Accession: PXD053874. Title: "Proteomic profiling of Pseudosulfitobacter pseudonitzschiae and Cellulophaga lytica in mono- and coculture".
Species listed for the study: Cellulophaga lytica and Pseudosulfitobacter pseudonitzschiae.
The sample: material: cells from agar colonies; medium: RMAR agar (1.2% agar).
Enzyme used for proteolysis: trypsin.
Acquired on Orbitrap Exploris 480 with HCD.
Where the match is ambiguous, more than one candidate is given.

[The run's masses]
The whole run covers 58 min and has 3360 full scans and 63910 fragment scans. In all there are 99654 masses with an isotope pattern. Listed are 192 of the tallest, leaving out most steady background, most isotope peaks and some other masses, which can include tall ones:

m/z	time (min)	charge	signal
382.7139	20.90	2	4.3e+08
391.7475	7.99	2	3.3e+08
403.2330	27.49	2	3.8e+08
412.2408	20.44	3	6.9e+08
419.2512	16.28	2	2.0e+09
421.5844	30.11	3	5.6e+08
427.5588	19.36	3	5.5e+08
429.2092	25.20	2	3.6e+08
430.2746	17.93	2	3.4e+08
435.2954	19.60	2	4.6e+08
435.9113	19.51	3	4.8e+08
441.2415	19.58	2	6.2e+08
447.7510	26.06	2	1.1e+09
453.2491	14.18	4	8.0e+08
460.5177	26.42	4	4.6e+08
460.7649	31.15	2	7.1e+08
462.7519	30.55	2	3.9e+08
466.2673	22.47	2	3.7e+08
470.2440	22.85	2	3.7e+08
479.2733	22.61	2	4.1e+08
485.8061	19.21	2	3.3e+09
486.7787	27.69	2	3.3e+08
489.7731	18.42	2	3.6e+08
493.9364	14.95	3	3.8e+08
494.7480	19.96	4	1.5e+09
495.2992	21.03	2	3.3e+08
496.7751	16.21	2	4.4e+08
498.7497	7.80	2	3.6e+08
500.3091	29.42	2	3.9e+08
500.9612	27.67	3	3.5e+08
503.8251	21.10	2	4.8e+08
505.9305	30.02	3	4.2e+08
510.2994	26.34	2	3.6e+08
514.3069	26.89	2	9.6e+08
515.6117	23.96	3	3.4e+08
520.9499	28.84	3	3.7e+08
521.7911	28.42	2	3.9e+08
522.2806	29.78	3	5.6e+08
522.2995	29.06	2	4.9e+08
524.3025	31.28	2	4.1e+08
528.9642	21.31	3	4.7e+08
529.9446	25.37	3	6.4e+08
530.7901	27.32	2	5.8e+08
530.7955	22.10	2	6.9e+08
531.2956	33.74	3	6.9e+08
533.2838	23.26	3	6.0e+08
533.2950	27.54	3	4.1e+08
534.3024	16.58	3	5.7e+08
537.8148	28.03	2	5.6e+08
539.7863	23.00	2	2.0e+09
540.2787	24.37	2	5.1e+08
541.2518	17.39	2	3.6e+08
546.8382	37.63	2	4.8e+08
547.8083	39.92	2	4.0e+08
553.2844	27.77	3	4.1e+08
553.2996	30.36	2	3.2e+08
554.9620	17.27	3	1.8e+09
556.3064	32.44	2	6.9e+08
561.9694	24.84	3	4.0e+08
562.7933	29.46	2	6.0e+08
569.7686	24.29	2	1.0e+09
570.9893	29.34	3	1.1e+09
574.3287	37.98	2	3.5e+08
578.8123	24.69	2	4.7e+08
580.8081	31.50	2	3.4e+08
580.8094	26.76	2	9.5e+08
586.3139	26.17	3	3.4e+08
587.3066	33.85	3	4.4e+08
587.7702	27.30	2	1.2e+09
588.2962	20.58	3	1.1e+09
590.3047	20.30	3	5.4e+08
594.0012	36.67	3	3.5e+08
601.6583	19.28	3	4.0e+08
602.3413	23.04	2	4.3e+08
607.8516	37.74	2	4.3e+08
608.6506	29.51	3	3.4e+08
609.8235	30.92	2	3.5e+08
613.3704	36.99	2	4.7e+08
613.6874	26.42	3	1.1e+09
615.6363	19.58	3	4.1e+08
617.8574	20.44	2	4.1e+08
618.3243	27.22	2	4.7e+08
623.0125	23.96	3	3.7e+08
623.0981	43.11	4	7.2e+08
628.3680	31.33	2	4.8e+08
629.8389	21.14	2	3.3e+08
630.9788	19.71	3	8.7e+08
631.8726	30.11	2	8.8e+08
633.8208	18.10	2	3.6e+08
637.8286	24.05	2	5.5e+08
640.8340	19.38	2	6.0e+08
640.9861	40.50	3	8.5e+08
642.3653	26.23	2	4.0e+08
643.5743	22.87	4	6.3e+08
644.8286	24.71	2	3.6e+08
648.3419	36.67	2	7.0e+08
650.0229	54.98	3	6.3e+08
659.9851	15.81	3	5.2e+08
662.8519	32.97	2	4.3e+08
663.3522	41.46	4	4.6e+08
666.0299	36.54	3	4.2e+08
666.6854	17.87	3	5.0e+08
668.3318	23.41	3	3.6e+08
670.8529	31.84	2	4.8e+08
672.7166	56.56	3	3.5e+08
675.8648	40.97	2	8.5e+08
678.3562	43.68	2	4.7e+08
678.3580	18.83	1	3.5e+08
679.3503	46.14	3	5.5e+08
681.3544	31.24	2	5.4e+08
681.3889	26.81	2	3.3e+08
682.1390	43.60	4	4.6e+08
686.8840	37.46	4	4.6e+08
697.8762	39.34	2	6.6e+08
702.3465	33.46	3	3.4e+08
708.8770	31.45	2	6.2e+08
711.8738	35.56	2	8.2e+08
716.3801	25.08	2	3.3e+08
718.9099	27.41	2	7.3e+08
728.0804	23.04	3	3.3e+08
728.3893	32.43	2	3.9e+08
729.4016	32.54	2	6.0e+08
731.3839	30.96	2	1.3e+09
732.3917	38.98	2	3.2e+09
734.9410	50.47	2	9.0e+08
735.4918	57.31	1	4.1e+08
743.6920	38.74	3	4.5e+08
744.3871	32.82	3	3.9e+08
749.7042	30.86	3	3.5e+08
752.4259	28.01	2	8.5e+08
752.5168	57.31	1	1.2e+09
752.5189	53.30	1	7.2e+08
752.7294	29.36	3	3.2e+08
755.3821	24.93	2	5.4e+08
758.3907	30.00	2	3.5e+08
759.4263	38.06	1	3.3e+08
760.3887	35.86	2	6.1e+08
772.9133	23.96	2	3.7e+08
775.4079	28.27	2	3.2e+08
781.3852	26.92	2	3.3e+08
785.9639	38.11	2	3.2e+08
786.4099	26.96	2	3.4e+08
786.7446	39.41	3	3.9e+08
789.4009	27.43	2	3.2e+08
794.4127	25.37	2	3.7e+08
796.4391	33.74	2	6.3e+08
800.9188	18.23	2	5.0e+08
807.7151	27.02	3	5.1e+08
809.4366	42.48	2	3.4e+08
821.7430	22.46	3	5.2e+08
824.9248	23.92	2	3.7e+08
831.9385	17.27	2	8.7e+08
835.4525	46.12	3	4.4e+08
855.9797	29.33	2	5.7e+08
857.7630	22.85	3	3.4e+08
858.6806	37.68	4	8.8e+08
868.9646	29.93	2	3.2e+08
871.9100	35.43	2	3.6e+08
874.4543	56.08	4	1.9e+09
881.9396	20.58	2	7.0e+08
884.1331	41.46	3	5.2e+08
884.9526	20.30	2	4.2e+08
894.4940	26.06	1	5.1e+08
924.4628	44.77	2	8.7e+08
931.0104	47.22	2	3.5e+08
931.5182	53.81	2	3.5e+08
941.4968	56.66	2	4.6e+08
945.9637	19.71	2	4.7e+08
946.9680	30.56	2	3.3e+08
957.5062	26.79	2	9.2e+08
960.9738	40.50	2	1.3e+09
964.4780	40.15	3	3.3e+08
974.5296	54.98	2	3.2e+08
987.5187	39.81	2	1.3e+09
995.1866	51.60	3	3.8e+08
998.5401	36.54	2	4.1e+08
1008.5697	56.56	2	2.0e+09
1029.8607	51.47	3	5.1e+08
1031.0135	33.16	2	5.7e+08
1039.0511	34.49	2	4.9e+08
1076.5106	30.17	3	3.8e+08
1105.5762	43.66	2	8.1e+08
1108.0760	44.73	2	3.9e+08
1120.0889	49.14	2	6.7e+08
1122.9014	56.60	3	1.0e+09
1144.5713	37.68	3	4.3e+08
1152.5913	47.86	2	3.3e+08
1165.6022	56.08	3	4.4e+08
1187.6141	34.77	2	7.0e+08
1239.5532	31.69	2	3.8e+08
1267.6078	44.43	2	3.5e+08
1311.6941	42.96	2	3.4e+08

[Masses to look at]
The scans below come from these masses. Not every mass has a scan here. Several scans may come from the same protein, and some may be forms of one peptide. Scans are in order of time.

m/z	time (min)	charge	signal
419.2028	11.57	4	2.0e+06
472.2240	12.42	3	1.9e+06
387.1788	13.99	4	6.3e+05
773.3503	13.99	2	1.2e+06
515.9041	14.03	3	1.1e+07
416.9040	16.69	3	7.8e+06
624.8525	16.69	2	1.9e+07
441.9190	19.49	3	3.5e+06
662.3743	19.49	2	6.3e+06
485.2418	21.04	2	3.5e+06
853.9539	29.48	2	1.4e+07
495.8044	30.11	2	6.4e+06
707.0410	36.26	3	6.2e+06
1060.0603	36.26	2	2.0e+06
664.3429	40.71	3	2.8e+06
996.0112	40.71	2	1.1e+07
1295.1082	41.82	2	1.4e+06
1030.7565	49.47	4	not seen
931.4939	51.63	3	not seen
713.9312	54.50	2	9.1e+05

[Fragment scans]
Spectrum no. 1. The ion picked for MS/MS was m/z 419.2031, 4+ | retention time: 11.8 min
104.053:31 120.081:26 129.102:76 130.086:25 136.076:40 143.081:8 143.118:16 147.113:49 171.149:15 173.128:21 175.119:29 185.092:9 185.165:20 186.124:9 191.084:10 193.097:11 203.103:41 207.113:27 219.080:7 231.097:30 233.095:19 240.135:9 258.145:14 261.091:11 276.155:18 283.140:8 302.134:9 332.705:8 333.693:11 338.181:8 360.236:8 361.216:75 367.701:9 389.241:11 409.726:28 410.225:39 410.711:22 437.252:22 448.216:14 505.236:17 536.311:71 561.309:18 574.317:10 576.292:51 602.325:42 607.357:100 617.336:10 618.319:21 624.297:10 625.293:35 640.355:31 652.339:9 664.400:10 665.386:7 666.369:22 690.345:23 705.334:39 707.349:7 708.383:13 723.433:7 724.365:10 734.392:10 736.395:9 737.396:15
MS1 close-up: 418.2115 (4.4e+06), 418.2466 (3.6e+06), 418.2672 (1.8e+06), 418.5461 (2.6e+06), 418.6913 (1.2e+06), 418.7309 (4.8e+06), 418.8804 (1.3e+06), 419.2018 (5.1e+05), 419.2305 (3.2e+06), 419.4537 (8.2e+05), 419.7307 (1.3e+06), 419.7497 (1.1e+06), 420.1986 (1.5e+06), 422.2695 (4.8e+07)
Shortlist:
- KMHEGPEMPNYGKR	toss-up, 60%
- other	toss-up, 40%
Marked peaks:
175.119,y1+
360.236,y3+
734.392,y6+
367.701,y6++
104.053,immonium M
136.076,immonium Y
Further peaks fit a co-eluting peptide: DGKFLEK (2+, m/z 418.73): y1+ 147.113, y2+ 276.155, y3+ 389.241, b4+ 448.216, y4+ 536.311, y5+ 664.400, b6+ 690.345

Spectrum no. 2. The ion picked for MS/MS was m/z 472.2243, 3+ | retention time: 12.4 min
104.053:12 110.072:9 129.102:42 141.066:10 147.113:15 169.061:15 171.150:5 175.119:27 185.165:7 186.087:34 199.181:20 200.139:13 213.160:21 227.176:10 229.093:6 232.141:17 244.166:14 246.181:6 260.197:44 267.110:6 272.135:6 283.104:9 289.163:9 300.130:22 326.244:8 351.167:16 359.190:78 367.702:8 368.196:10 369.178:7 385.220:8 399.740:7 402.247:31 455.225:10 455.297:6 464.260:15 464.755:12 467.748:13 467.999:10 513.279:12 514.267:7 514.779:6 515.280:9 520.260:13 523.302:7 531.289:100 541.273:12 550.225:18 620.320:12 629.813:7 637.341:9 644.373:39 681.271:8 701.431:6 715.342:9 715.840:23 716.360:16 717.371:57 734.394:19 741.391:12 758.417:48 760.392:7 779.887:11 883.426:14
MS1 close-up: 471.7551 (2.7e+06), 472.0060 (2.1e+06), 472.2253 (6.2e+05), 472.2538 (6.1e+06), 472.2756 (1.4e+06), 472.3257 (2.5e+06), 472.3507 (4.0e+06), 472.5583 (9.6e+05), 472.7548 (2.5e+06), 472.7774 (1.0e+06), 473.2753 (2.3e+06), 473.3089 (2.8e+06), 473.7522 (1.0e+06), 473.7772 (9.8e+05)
Shortlist:
- HEGPEMPNYGKR	near certain, 99%
Marked peaks:
175.119,y1+
523.302,y4+
637.341,y5+
734.394,y6+
367.702,y6++
267.110,b2+
550.225,b5+
681.271,b6+
620.320,y5-NH3+
717.371,y6-NH3+
359.190,y6-NH3++
104.053,immonium M
110.072,immonium H

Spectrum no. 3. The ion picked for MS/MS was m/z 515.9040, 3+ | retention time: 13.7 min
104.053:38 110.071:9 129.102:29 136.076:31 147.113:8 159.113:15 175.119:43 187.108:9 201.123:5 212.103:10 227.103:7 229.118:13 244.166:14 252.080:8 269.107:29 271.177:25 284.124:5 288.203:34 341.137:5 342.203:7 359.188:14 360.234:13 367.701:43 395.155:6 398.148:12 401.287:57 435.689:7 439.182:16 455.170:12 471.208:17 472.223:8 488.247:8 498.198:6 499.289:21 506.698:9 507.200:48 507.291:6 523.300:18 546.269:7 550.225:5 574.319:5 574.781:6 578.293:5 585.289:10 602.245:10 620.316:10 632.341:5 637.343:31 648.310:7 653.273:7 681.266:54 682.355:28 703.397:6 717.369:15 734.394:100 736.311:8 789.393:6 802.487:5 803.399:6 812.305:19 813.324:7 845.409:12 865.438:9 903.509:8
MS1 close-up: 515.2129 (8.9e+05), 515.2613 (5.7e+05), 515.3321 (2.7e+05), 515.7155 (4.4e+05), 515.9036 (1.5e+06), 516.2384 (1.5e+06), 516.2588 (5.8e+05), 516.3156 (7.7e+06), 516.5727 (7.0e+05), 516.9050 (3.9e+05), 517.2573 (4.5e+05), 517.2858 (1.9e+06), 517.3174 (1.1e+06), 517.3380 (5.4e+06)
Against scan 2, the neutral mass is about 131.04 Da heavier. Shared peaks include scan 2's y1+, y4+, y5+, y6+ and y6++. Moved by the same mass: scan 2's b2+ to 398.148 (b3+ here), b5+ to 681.266 (b6+ here), b6+ to 812.305 (b7+ here).
Shortlist:
- MHEGPEMPNYGKR	near certain, 99%
Marked peaks:
175.119,y1+
360.234,y3+
523.300,y4+
637.343,y5+
734.394,y6+
367.701,y6++
865.438,y7+
546.269,y9++
574.781,y10++
472.223,y12+++
269.107,b2+
398.148,b3+
455.170,b4+
681.266,b6+
341.137,b6++
812.305,b7+
620.316,y5-NH3+
717.369,y6-NH3+
359.188,y6-NH3++
653.273,a6+
212.103,PN internal
227.103,PE internal
284.124,EGP internal
104.053,immonium M
110.071,immonium H
136.076,immonium Y

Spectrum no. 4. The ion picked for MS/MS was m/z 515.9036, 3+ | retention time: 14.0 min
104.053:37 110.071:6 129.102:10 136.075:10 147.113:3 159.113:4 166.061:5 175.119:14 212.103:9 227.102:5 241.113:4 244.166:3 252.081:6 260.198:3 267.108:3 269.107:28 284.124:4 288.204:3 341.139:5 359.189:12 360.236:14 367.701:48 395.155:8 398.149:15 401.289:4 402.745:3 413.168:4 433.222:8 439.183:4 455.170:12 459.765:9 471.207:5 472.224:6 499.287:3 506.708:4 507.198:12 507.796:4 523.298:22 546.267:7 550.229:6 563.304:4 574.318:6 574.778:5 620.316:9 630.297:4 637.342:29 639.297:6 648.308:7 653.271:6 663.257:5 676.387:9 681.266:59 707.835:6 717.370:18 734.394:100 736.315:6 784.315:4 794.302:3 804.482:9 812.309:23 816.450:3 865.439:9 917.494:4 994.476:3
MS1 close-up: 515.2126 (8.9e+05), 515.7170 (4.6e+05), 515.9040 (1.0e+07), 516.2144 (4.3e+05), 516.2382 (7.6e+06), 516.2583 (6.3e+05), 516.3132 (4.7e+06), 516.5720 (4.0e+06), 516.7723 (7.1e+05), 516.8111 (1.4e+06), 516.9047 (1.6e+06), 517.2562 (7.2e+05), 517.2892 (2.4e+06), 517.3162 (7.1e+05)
Same precursor as scan 3 and at about the same time. Shared peaks include that scan's y4+, y5+, y6+, y6++, y7+, y9++, y10++ and y12+++.
Shortlist:
- MHEGPEMPNYGKR	near certain, 99%
Marked peaks:
175.119,y1+
360.236,y3+
523.298,y4+
637.342,y5+
734.394,y6+
367.701,y6++
865.439,y7+
433.222,y7++
994.476,y8+
546.267,y9++
574.778,y10++
639.297,y11++
707.835,y12++
472.224,y12+++
269.107,b2+
398.149,b3+
455.170,b4+
681.266,b6+
341.139,b6++
812.309,b7+
620.316,y5-NH3+
717.370,y6-NH3+
359.189,y6-NH3++
630.297,y11-H2O++
663.257,b6-H2O+
794.302,b7-H2O+
241.113,a2+
653.271,a6+
784.315,a7+
212.103,PN internal
227.102,PE internal
267.108,HE internal
284.124,EGP internal
413.168,EGPE internal
104.053,immonium M
110.071,immonium H
136.075,immonium Y

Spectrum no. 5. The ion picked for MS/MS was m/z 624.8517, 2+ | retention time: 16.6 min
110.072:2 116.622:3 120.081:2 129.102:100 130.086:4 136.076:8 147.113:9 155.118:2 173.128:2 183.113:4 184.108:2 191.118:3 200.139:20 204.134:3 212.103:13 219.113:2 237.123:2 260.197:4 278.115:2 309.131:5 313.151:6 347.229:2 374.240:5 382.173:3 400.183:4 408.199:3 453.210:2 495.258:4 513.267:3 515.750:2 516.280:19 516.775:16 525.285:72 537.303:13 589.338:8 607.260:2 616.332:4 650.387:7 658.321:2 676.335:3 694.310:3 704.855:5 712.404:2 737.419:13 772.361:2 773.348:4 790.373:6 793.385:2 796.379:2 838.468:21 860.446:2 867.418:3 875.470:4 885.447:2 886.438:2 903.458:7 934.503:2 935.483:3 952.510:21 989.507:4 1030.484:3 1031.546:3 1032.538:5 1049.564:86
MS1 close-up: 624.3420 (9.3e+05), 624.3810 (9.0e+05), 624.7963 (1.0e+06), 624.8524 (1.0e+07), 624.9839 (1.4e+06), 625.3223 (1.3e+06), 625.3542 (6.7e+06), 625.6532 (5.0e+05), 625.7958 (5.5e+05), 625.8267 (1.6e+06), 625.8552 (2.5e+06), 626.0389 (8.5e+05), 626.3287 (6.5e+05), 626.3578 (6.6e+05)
Shortlist:
- AKPNTSIYNIK	near certain, 99%
Marked peaks:
147.113,y1+
260.197,y2+
374.240,y3+
537.303,y4+
650.387,y5+
737.419,y6+
838.468,y7+
952.510,y8+
1049.564,y9+
525.285,y9++
589.338,y10++
200.139,b2+
712.404,b7+
875.470,b8+
989.507,b9+
495.258,b9++
129.102,y1-H2O+
130.086,y1-NH3+
934.503,y8-H2O+
935.483,y8-NH3+
1031.546,y9-H2O+
1032.538,y9-NH3+
516.280,y9-H2O++
516.775,y9-NH3++
183.113,b2-NH3+
616.332,precursor-NH3++
184.108,PN-CO internal
212.103,PN internal
278.115,YN internal
313.151,PNT internal
400.183,PNTS internal
513.267,PNTSI internal
676.335,PNTSIY internal
136.076,immonium Y

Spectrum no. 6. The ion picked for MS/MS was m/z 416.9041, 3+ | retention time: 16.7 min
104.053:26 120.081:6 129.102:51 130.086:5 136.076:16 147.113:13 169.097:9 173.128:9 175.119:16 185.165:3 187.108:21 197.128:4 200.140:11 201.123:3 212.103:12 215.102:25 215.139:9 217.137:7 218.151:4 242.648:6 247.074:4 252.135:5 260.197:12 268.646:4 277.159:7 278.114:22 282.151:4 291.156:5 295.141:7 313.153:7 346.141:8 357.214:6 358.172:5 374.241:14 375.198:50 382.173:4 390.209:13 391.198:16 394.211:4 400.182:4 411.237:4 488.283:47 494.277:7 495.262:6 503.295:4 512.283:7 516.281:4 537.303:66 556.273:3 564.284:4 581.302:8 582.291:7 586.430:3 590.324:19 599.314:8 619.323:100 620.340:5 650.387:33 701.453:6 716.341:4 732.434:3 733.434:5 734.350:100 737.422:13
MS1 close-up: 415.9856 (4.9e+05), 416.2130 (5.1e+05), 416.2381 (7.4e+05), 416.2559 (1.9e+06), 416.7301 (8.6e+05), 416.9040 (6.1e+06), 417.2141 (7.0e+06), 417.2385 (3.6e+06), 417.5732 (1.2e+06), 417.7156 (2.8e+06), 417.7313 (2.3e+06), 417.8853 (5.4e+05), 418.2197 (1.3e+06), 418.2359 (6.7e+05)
Same neutral mass as scan 5, at another charge and at about the same time. Shared peaks include that scan's b2+, b9++, y1+, y2+, y3+, y4+, y5+ and y6+.
Shortlist:
- AKPNTSIYNIK	near certain, 99%
Marked peaks:
147.113,y1+
260.197,y2+
374.241,y3+
537.303,y4+
650.387,y5+
737.422,y6+
200.140,b2+
411.237,b4+
512.283,b5+
599.314,b6+
495.262,b9++
129.102,y1-H2O+
130.086,y1-NH3+
357.214,y3-NH3+
516.281,y9-H2O++
394.211,b4-NH3+
494.277,b5-H2O+
581.302,b6-H2O+
582.291,b6-NH3+
291.156,b6-H2O++
295.141,PNT-H2O internal
313.153,PNT internal
391.198,IYN internal
400.182,PNTS internal
136.076,immonium Y
Further peaks fit a co-eluting peptide: VDMIAER (2+, m/z 417.21): y1+ 175.119, b2+ 215.102, b3+ 346.141, y3+ 375.198, y4+ 488.283, y5+ 619.323, y6+ 734.350

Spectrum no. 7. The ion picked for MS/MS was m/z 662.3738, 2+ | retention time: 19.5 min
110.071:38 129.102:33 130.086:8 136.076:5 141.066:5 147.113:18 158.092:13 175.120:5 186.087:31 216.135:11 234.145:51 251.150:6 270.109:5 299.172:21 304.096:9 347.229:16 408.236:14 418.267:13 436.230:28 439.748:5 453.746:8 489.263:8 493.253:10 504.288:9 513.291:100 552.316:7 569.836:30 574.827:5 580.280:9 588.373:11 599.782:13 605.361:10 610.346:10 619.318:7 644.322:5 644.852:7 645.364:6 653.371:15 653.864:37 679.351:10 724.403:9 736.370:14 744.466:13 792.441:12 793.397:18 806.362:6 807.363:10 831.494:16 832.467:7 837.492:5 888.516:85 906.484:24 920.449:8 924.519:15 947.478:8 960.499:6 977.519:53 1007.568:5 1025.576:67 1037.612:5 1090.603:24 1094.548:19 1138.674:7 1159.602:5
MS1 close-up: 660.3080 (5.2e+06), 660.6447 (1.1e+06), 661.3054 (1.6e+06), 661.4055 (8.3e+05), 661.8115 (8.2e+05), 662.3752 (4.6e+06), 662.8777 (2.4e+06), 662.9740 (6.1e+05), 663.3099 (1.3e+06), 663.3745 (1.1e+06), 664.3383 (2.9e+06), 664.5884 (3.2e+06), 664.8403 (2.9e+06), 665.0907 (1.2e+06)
Shortlist:
- NALHGSGVGLAISK	near certain, 99%
Marked peaks:
147.113,y1+
234.145,y2+
347.229,y3+
418.267,y4+
588.373,y6+
744.466,y8+
831.494,y9+
888.516,y10+
1025.576,y11+
513.291,y11++
569.836,y12++
186.087,b2+
299.172,b3+
436.230,b4+
493.253,b5+
580.280,b6+
736.370,b8+
793.397,b9+
906.484,b10+
453.746,b10++
977.519,b11+
489.263,b11++
1090.603,b12+
129.102,y1-H2O+
130.086,y1-NH3+
216.135,y2-H2O+
1007.568,y11-H2O+
504.288,y11-H2O++
960.499,b11-NH3+
158.092,a2+
408.236,a4+
653.371,precursor-H2O++
653.864,precursor-NH3++
251.150,LH internal
110.071,immonium H

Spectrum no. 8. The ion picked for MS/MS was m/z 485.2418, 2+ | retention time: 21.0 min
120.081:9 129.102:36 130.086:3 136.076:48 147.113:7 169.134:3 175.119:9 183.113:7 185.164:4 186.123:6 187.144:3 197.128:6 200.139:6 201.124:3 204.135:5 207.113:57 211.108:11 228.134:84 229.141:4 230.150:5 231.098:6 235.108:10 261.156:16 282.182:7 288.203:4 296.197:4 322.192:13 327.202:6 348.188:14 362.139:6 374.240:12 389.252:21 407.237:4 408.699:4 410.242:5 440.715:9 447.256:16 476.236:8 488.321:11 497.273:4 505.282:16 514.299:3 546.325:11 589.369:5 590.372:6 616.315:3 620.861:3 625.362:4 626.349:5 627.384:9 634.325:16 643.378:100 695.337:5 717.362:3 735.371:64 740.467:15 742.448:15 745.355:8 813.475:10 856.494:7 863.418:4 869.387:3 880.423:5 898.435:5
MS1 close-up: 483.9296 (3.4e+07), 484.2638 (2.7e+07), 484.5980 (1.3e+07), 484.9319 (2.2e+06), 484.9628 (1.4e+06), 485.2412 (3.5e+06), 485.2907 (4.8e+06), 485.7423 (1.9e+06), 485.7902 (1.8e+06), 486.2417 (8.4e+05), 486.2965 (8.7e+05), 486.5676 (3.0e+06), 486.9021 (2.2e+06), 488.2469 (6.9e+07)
Shortlist:
- AYTEMLGGK	near certain, 99%
Marked peaks:
147.113,y1+
204.135,y2+
261.156,y3+
374.240,y4+
505.282,y5+
634.325,y6+
735.371,y7+
898.435,y8+
235.108,b2+
129.102,y1-H2O+
130.086,y1-NH3+
186.123,y2-H2O+
616.315,y6-H2O+
717.362,y7-H2O+
880.423,y8-H2O+
440.715,y8-H2O++
207.113,a2+
476.236,precursor-H2O++
362.139,TEM internal
136.076,immonium Y
Further peaks fit a co-eluting peptide: LNVPVVNSK (2+, m/z 485.29): b2+ 228.134, b3+ 327.202, y3+ 348.188, y4+ 447.256, y5+ 546.325, y6+ 643.378, y7+ 742.448, y8+ 856.494

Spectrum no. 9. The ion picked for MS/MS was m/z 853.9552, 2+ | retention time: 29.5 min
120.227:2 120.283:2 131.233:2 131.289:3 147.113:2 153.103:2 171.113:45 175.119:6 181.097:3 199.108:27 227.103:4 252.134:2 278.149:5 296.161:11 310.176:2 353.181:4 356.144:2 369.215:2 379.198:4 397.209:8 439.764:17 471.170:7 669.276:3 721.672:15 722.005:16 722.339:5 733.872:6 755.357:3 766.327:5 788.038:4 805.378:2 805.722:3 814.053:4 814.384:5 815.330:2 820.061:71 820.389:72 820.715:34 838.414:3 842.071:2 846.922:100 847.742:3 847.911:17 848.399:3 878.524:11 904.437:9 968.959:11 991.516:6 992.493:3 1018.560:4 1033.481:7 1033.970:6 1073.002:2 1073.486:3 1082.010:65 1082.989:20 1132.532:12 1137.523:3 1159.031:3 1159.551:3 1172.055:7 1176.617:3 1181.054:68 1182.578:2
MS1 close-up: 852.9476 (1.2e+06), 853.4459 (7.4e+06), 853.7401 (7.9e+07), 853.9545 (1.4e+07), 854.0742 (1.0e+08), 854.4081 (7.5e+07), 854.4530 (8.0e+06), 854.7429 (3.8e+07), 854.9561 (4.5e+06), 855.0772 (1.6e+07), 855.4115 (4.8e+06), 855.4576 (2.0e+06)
Shortlist: not identified

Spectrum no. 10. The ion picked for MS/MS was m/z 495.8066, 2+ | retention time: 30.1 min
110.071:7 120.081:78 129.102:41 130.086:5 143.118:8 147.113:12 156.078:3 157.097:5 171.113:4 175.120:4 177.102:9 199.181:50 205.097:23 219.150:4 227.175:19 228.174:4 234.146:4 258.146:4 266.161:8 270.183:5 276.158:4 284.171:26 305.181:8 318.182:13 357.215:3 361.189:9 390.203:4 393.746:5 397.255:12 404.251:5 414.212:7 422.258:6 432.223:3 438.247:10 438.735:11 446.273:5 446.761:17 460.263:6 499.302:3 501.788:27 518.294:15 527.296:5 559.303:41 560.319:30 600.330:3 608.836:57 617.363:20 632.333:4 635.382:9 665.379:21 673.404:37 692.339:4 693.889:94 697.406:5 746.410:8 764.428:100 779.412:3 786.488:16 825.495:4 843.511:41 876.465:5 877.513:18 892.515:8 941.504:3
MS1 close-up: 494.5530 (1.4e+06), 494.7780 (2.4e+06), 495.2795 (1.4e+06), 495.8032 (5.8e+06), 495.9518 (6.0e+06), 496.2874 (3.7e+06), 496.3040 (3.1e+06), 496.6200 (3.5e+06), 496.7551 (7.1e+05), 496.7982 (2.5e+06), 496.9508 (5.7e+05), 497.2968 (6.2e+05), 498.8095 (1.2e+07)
Shortlist:
- ILFVNVASK	near certain, 99%
Marked peaks:
147.113,y1+
234.146,y2+
305.181,y3+
404.251,y4+
518.294,y5+
617.363,y6+
764.428,y7+
877.513,y8+
227.175,b2+
129.102,y1-H2O+
130.086,y1-NH3+
600.330,y6-NH3+
746.410,y7-H2O+
199.181,a2+
258.146,VAS internal
361.189,FVN internal
120.081,immonium F
Further peaks fit a co-eluting peptide: FGLLYLHK (2+, m/z 495.79): b2+ 205.097, y2+ 284.171, b3+ 318.182, y3+ 397.255, y4+ 560.319, y5+ 673.404, y6+ 786.488, y7+ 843.511

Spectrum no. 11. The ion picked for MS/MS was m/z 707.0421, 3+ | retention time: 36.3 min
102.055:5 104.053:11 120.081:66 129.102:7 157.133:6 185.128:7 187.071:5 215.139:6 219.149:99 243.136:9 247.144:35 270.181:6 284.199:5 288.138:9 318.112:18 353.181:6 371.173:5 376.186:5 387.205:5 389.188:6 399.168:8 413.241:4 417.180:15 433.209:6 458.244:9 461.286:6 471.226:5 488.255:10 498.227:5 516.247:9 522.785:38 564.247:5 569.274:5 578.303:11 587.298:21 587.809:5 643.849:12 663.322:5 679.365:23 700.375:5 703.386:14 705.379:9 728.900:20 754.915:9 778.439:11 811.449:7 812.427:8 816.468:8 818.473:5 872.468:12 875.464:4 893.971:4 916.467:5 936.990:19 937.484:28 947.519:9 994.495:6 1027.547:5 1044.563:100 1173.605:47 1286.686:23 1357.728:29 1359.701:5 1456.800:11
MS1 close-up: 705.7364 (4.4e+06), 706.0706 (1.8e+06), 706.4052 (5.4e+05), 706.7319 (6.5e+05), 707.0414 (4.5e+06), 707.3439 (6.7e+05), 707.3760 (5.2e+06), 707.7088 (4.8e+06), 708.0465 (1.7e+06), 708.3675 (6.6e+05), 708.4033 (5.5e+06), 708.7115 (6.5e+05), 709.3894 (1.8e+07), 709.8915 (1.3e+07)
Shortlist:
- FVEGMVVAIEPMINQGTRK	near certain, 99%
Marked peaks:
461.286,y4+
703.386,y6+
816.468,y7+
947.519,y8+
1044.563,y9+
522.785,y9++
1173.605,y10+
1286.686,y11+
643.849,y11++
1357.728,y12+
679.365,y12++
1456.800,y13+
728.900,y13++
778.439,y14++
872.468,y16++
936.990,y17++
247.144,b2+
376.186,b3+
433.209,b4+
564.247,b5+
663.322,b6+
129.102,y1-H2O+
1027.547,y9-NH3+
578.303,y10-H2O++
219.149,a2+
157.133,AI-CO internal
185.128,AI internal
187.071,EG internal
215.139,IE-CO internal
243.136,IE internal
270.181,VVA internal
284.199,VAI internal
288.138,GMV internal
318.112,EGM internal
387.205,GMVV internal
413.241,VAIE internal
417.180,VEGM internal
471.226,IEPM internal
102.055,immonium E
104.053,immonium M
120.081,immonium F
937.484,y17++ 13C

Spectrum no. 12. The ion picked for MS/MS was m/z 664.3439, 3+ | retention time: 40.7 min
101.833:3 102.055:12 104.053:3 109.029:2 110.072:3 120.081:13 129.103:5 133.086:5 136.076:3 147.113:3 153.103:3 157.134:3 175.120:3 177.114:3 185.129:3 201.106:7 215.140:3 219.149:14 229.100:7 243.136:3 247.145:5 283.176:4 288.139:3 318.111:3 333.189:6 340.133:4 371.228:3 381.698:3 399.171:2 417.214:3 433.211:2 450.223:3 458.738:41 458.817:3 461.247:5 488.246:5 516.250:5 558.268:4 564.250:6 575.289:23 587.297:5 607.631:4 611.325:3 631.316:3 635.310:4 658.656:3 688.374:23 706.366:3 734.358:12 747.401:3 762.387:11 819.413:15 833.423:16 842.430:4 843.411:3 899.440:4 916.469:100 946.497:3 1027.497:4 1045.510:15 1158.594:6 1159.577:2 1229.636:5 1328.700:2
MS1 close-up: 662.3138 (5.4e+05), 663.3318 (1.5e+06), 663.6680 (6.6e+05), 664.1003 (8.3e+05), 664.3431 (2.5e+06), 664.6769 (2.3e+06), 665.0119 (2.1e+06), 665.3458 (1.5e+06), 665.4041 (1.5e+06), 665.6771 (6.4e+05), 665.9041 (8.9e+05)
Compared with scan 11, this peptide measures about 128.09 Da lighter. Shared peaks include scan 11's b2+, b4+ and b5+. Moved by the same mass: scan 11's y4+ to 333.189 (y3+ here), y6+ to 575.289 (y5+ here), y7+ to 688.374 (y6+ here), y8+ to 819.413 (y7+ here), y9+ to 916.469 (y8+ here).
Shortlist:
- FVEGMVVAIEPMINQGTR	near certain, 99%
Marked peaks:
175.120,y1+
333.189,y3+
461.247,y4+
575.289,y5+
688.374,y6+
819.413,y7+
916.469,y8+
458.738,y8++
1045.510,y9+
1158.594,y10+
1229.636,y11+
1328.700,y12+
247.145,b2+
433.211,b4+
564.250,b5+
762.387,b7+
833.423,b8+
558.268,y5-NH3+
899.440,y8-NH3+
450.223,y8-NH3++
1027.497,y9-H2O+
219.149,a2+
157.134,AI-CO internal
185.129,AI internal
201.106,PM-CO internal
215.140,IE-CO internal
229.100,PM internal
243.136,IE internal
288.139,GMV internal
318.111,EGM internal
102.055,immonium E
104.053,immonium M
120.081,immonium F

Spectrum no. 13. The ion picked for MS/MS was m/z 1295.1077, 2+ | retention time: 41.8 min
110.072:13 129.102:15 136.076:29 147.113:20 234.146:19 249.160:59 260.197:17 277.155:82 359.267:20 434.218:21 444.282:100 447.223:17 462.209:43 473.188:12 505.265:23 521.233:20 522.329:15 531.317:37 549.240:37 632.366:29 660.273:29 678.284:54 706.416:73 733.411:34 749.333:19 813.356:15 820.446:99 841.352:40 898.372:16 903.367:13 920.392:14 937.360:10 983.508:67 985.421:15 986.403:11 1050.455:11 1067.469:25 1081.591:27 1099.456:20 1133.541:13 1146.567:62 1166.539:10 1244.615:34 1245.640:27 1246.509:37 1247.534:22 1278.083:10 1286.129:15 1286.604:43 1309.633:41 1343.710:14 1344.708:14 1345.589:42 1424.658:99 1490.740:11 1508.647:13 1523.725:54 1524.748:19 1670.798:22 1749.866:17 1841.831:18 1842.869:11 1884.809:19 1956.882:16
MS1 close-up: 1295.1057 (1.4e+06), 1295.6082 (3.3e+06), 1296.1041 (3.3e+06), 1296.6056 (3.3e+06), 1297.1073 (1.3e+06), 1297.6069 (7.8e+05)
Shortlist:
- YLIDEDGNFVNYYYSTTSPLSK	near certain, 99%
Marked peaks:
147.113,y1+
234.146,y2+
444.282,y4+
531.317,y5+
632.366,y6+
733.411,y7+
820.446,y8+
983.508,y9+
1146.567,y10+
1309.633,y11+
277.155,b2+
505.265,b4+
749.333,b6+
920.392,b8+
1067.469,b9+
1166.539,b10+
129.102,y1-H2O+
903.367,b8-NH3+
1050.455,b9-NH3+
249.160,a2+
1286.604,precursor-NH3++
473.188,IDED internal
136.076,immonium Y

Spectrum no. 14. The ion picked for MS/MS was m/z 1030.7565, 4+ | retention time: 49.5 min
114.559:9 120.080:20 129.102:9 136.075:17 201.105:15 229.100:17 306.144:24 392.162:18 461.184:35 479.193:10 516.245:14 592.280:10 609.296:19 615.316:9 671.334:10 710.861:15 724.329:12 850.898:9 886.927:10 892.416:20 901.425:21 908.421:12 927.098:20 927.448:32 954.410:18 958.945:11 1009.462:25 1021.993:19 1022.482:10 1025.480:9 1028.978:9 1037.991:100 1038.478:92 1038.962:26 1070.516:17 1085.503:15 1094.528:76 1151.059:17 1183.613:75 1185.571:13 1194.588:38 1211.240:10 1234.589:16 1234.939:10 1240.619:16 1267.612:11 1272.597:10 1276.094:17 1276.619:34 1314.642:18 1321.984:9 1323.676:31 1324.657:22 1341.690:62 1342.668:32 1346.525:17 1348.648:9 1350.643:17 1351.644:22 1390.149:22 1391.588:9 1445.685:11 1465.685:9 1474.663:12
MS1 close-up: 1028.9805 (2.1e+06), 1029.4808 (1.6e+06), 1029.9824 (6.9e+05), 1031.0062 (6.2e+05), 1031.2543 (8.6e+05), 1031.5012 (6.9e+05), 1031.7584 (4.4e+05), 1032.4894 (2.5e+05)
Shortlist:
- SAFLANISHEIGTPMYSILGTTDLLKDYNTEDNGYQK	near certain, 99%
Marked peaks:
609.296,y5+
724.329,y6+
954.410,y8+
1346.525,y11+
1474.663,y12+
850.898,y14++
908.421,y15++
958.945,y16++
1009.462,y17++
1037.991,y18++
1094.528,y19++
1151.059,y20++
1194.588,y21++
1276.094,y22++
1390.149,y24++
927.098,y24+++
1234.589,y33+++
306.144,b3+
1070.516,b10+
1183.613,b11+
1240.619,b12+
1341.690,b13+
671.334,b13++
1323.676,b25++
129.102,y1-H2O+
592.280,y5-NH3+
1028.978,y18-H2O++
1085.503,y19-H2O++
1185.571,y21-H2O++
1267.612,y22-NH3++
1324.657,b13-NH3+
710.861,b14-H2O++
901.425,b17-H2O++
201.105,PM-CO internal
229.100,PM internal
392.162,PMY internal
479.193,PMYS internal
120.080,immonium F
136.075,immonium Y

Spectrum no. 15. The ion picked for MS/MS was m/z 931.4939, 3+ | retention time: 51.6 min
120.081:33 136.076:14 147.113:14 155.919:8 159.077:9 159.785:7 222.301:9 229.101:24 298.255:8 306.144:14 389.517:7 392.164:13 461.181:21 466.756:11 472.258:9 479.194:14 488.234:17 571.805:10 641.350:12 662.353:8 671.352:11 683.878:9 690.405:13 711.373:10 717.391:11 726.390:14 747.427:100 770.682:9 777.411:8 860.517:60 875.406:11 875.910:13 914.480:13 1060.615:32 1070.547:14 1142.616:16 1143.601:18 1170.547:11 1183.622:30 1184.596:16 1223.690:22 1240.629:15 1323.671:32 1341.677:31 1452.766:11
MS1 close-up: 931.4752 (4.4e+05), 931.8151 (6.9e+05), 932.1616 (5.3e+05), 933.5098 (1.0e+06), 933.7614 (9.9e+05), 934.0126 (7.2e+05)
Compared with scan 14, this peptide measures about 1327.54 Da lighter. Recurring here: scan 14's b3+, b11+, b12+, b13+ and b25++. Shifted by that mass, divided by the ion's charge: scan 14's y24++ to 726.390 (y13++ here).
Shortlist:
- SAFLANISHEIGTPMYSILGTTDLLK	near certain, 99%
Marked peaks:
147.113,y1+
690.405,y6+
747.427,y7+
860.517,y8+
1060.615,y10+
1223.690,y11+
726.390,y13++
159.077,b2+
306.144,b3+
717.391,b7+
1070.547,b10+
1183.622,b11+
1240.629,b12+
1341.677,b13+
671.352,b13++
1323.671,b25++
1143.601,y21-NH3++
472.258,b5-H2O+
229.101,PM internal
392.164,PMY internal
479.194,PMYS internal
120.081,immonium F
136.076,immonium Y

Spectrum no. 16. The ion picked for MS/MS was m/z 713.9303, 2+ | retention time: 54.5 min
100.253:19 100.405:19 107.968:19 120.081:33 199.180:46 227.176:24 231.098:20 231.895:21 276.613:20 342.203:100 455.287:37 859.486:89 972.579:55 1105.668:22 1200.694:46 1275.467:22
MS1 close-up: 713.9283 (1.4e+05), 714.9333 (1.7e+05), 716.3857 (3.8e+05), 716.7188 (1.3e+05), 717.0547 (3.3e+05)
Shortlist:
- LLDIIADIVNISK	very likely, 90%
Marked peaks:
859.486,y8+
972.579,y9+
1200.694,y11+
227.176,b2+
342.203,b3+
455.287,b4+
199.180,a2+

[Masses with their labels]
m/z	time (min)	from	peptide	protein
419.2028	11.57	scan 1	KMHEGPEMPNYGKR (uncertain)	map, if the peptide is right
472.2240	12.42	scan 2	HEGPEMPNYGKR	map
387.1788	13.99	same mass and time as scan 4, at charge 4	MHEGPEMPNYGKR	map
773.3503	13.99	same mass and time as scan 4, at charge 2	MHEGPEMPNYGKR	map
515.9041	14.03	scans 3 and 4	MHEGPEMPNYGKR	map
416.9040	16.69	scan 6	AKPNTSIYNIK	Glutathione peroxidase (F0REH1)
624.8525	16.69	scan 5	AKPNTSIYNIK	Glutathione peroxidase (F0REH1)
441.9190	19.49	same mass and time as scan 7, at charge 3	NALHGSGVGLAISK	histidine kinase (F0RHC0)
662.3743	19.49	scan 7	NALHGSGVGLAISK	histidine kinase (F0RHC0)
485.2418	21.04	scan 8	AYTEMLGGK	histidine kinase (F0RHC0)
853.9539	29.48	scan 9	unknown	-
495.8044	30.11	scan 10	ILFVNVASK	Glutathione peroxidase (F0REH1)
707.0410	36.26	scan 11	FVEGMVVAIEPMINQGTRK	map
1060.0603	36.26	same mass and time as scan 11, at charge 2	FVEGMVVAIEPMINQGTRK	map
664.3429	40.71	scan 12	FVEGMVVAIEPMINQGTR	map
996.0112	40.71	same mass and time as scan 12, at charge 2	FVEGMVVAIEPMINQGTR	map
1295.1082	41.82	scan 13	YLIDEDGNFVNYYYSTTSPLSK	Glutathione peroxidase (F0REH1)
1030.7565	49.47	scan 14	SAFLANISHEIGTPMYSILGTTDLLKDYNTEDNGYQK	histidine kinase (F0RHC0)
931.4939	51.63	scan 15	SAFLANISHEIGTPMYSILGTTDLLK	histidine kinase (F0RHC0)
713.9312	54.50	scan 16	LLDIIADIVNISK	histidine kinase (F0RHC0)

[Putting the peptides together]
- Scans 2, 3, 4, 11 and 12: 4 peptides of Methionine aminopeptidase (map, F0RB53). These scans cover residues 174-186 and 192-210 of its 268 residues. Scan 1 may belong here too.
- Scans 5, 6, 10 and 13: 3 peptides of Glutathione peroxidase (Celly_3169, F0REH1). These scans cover residues 17-27, 46-54 and 148-169 of its 177 residues.
- Scans 7, 8, 14, 15 and 16: 5 peptides of histidine kinase (Celly_1334, F0RHC0). These scans cover residues 232-268, 280-292 and 413-435 of its 478 residues.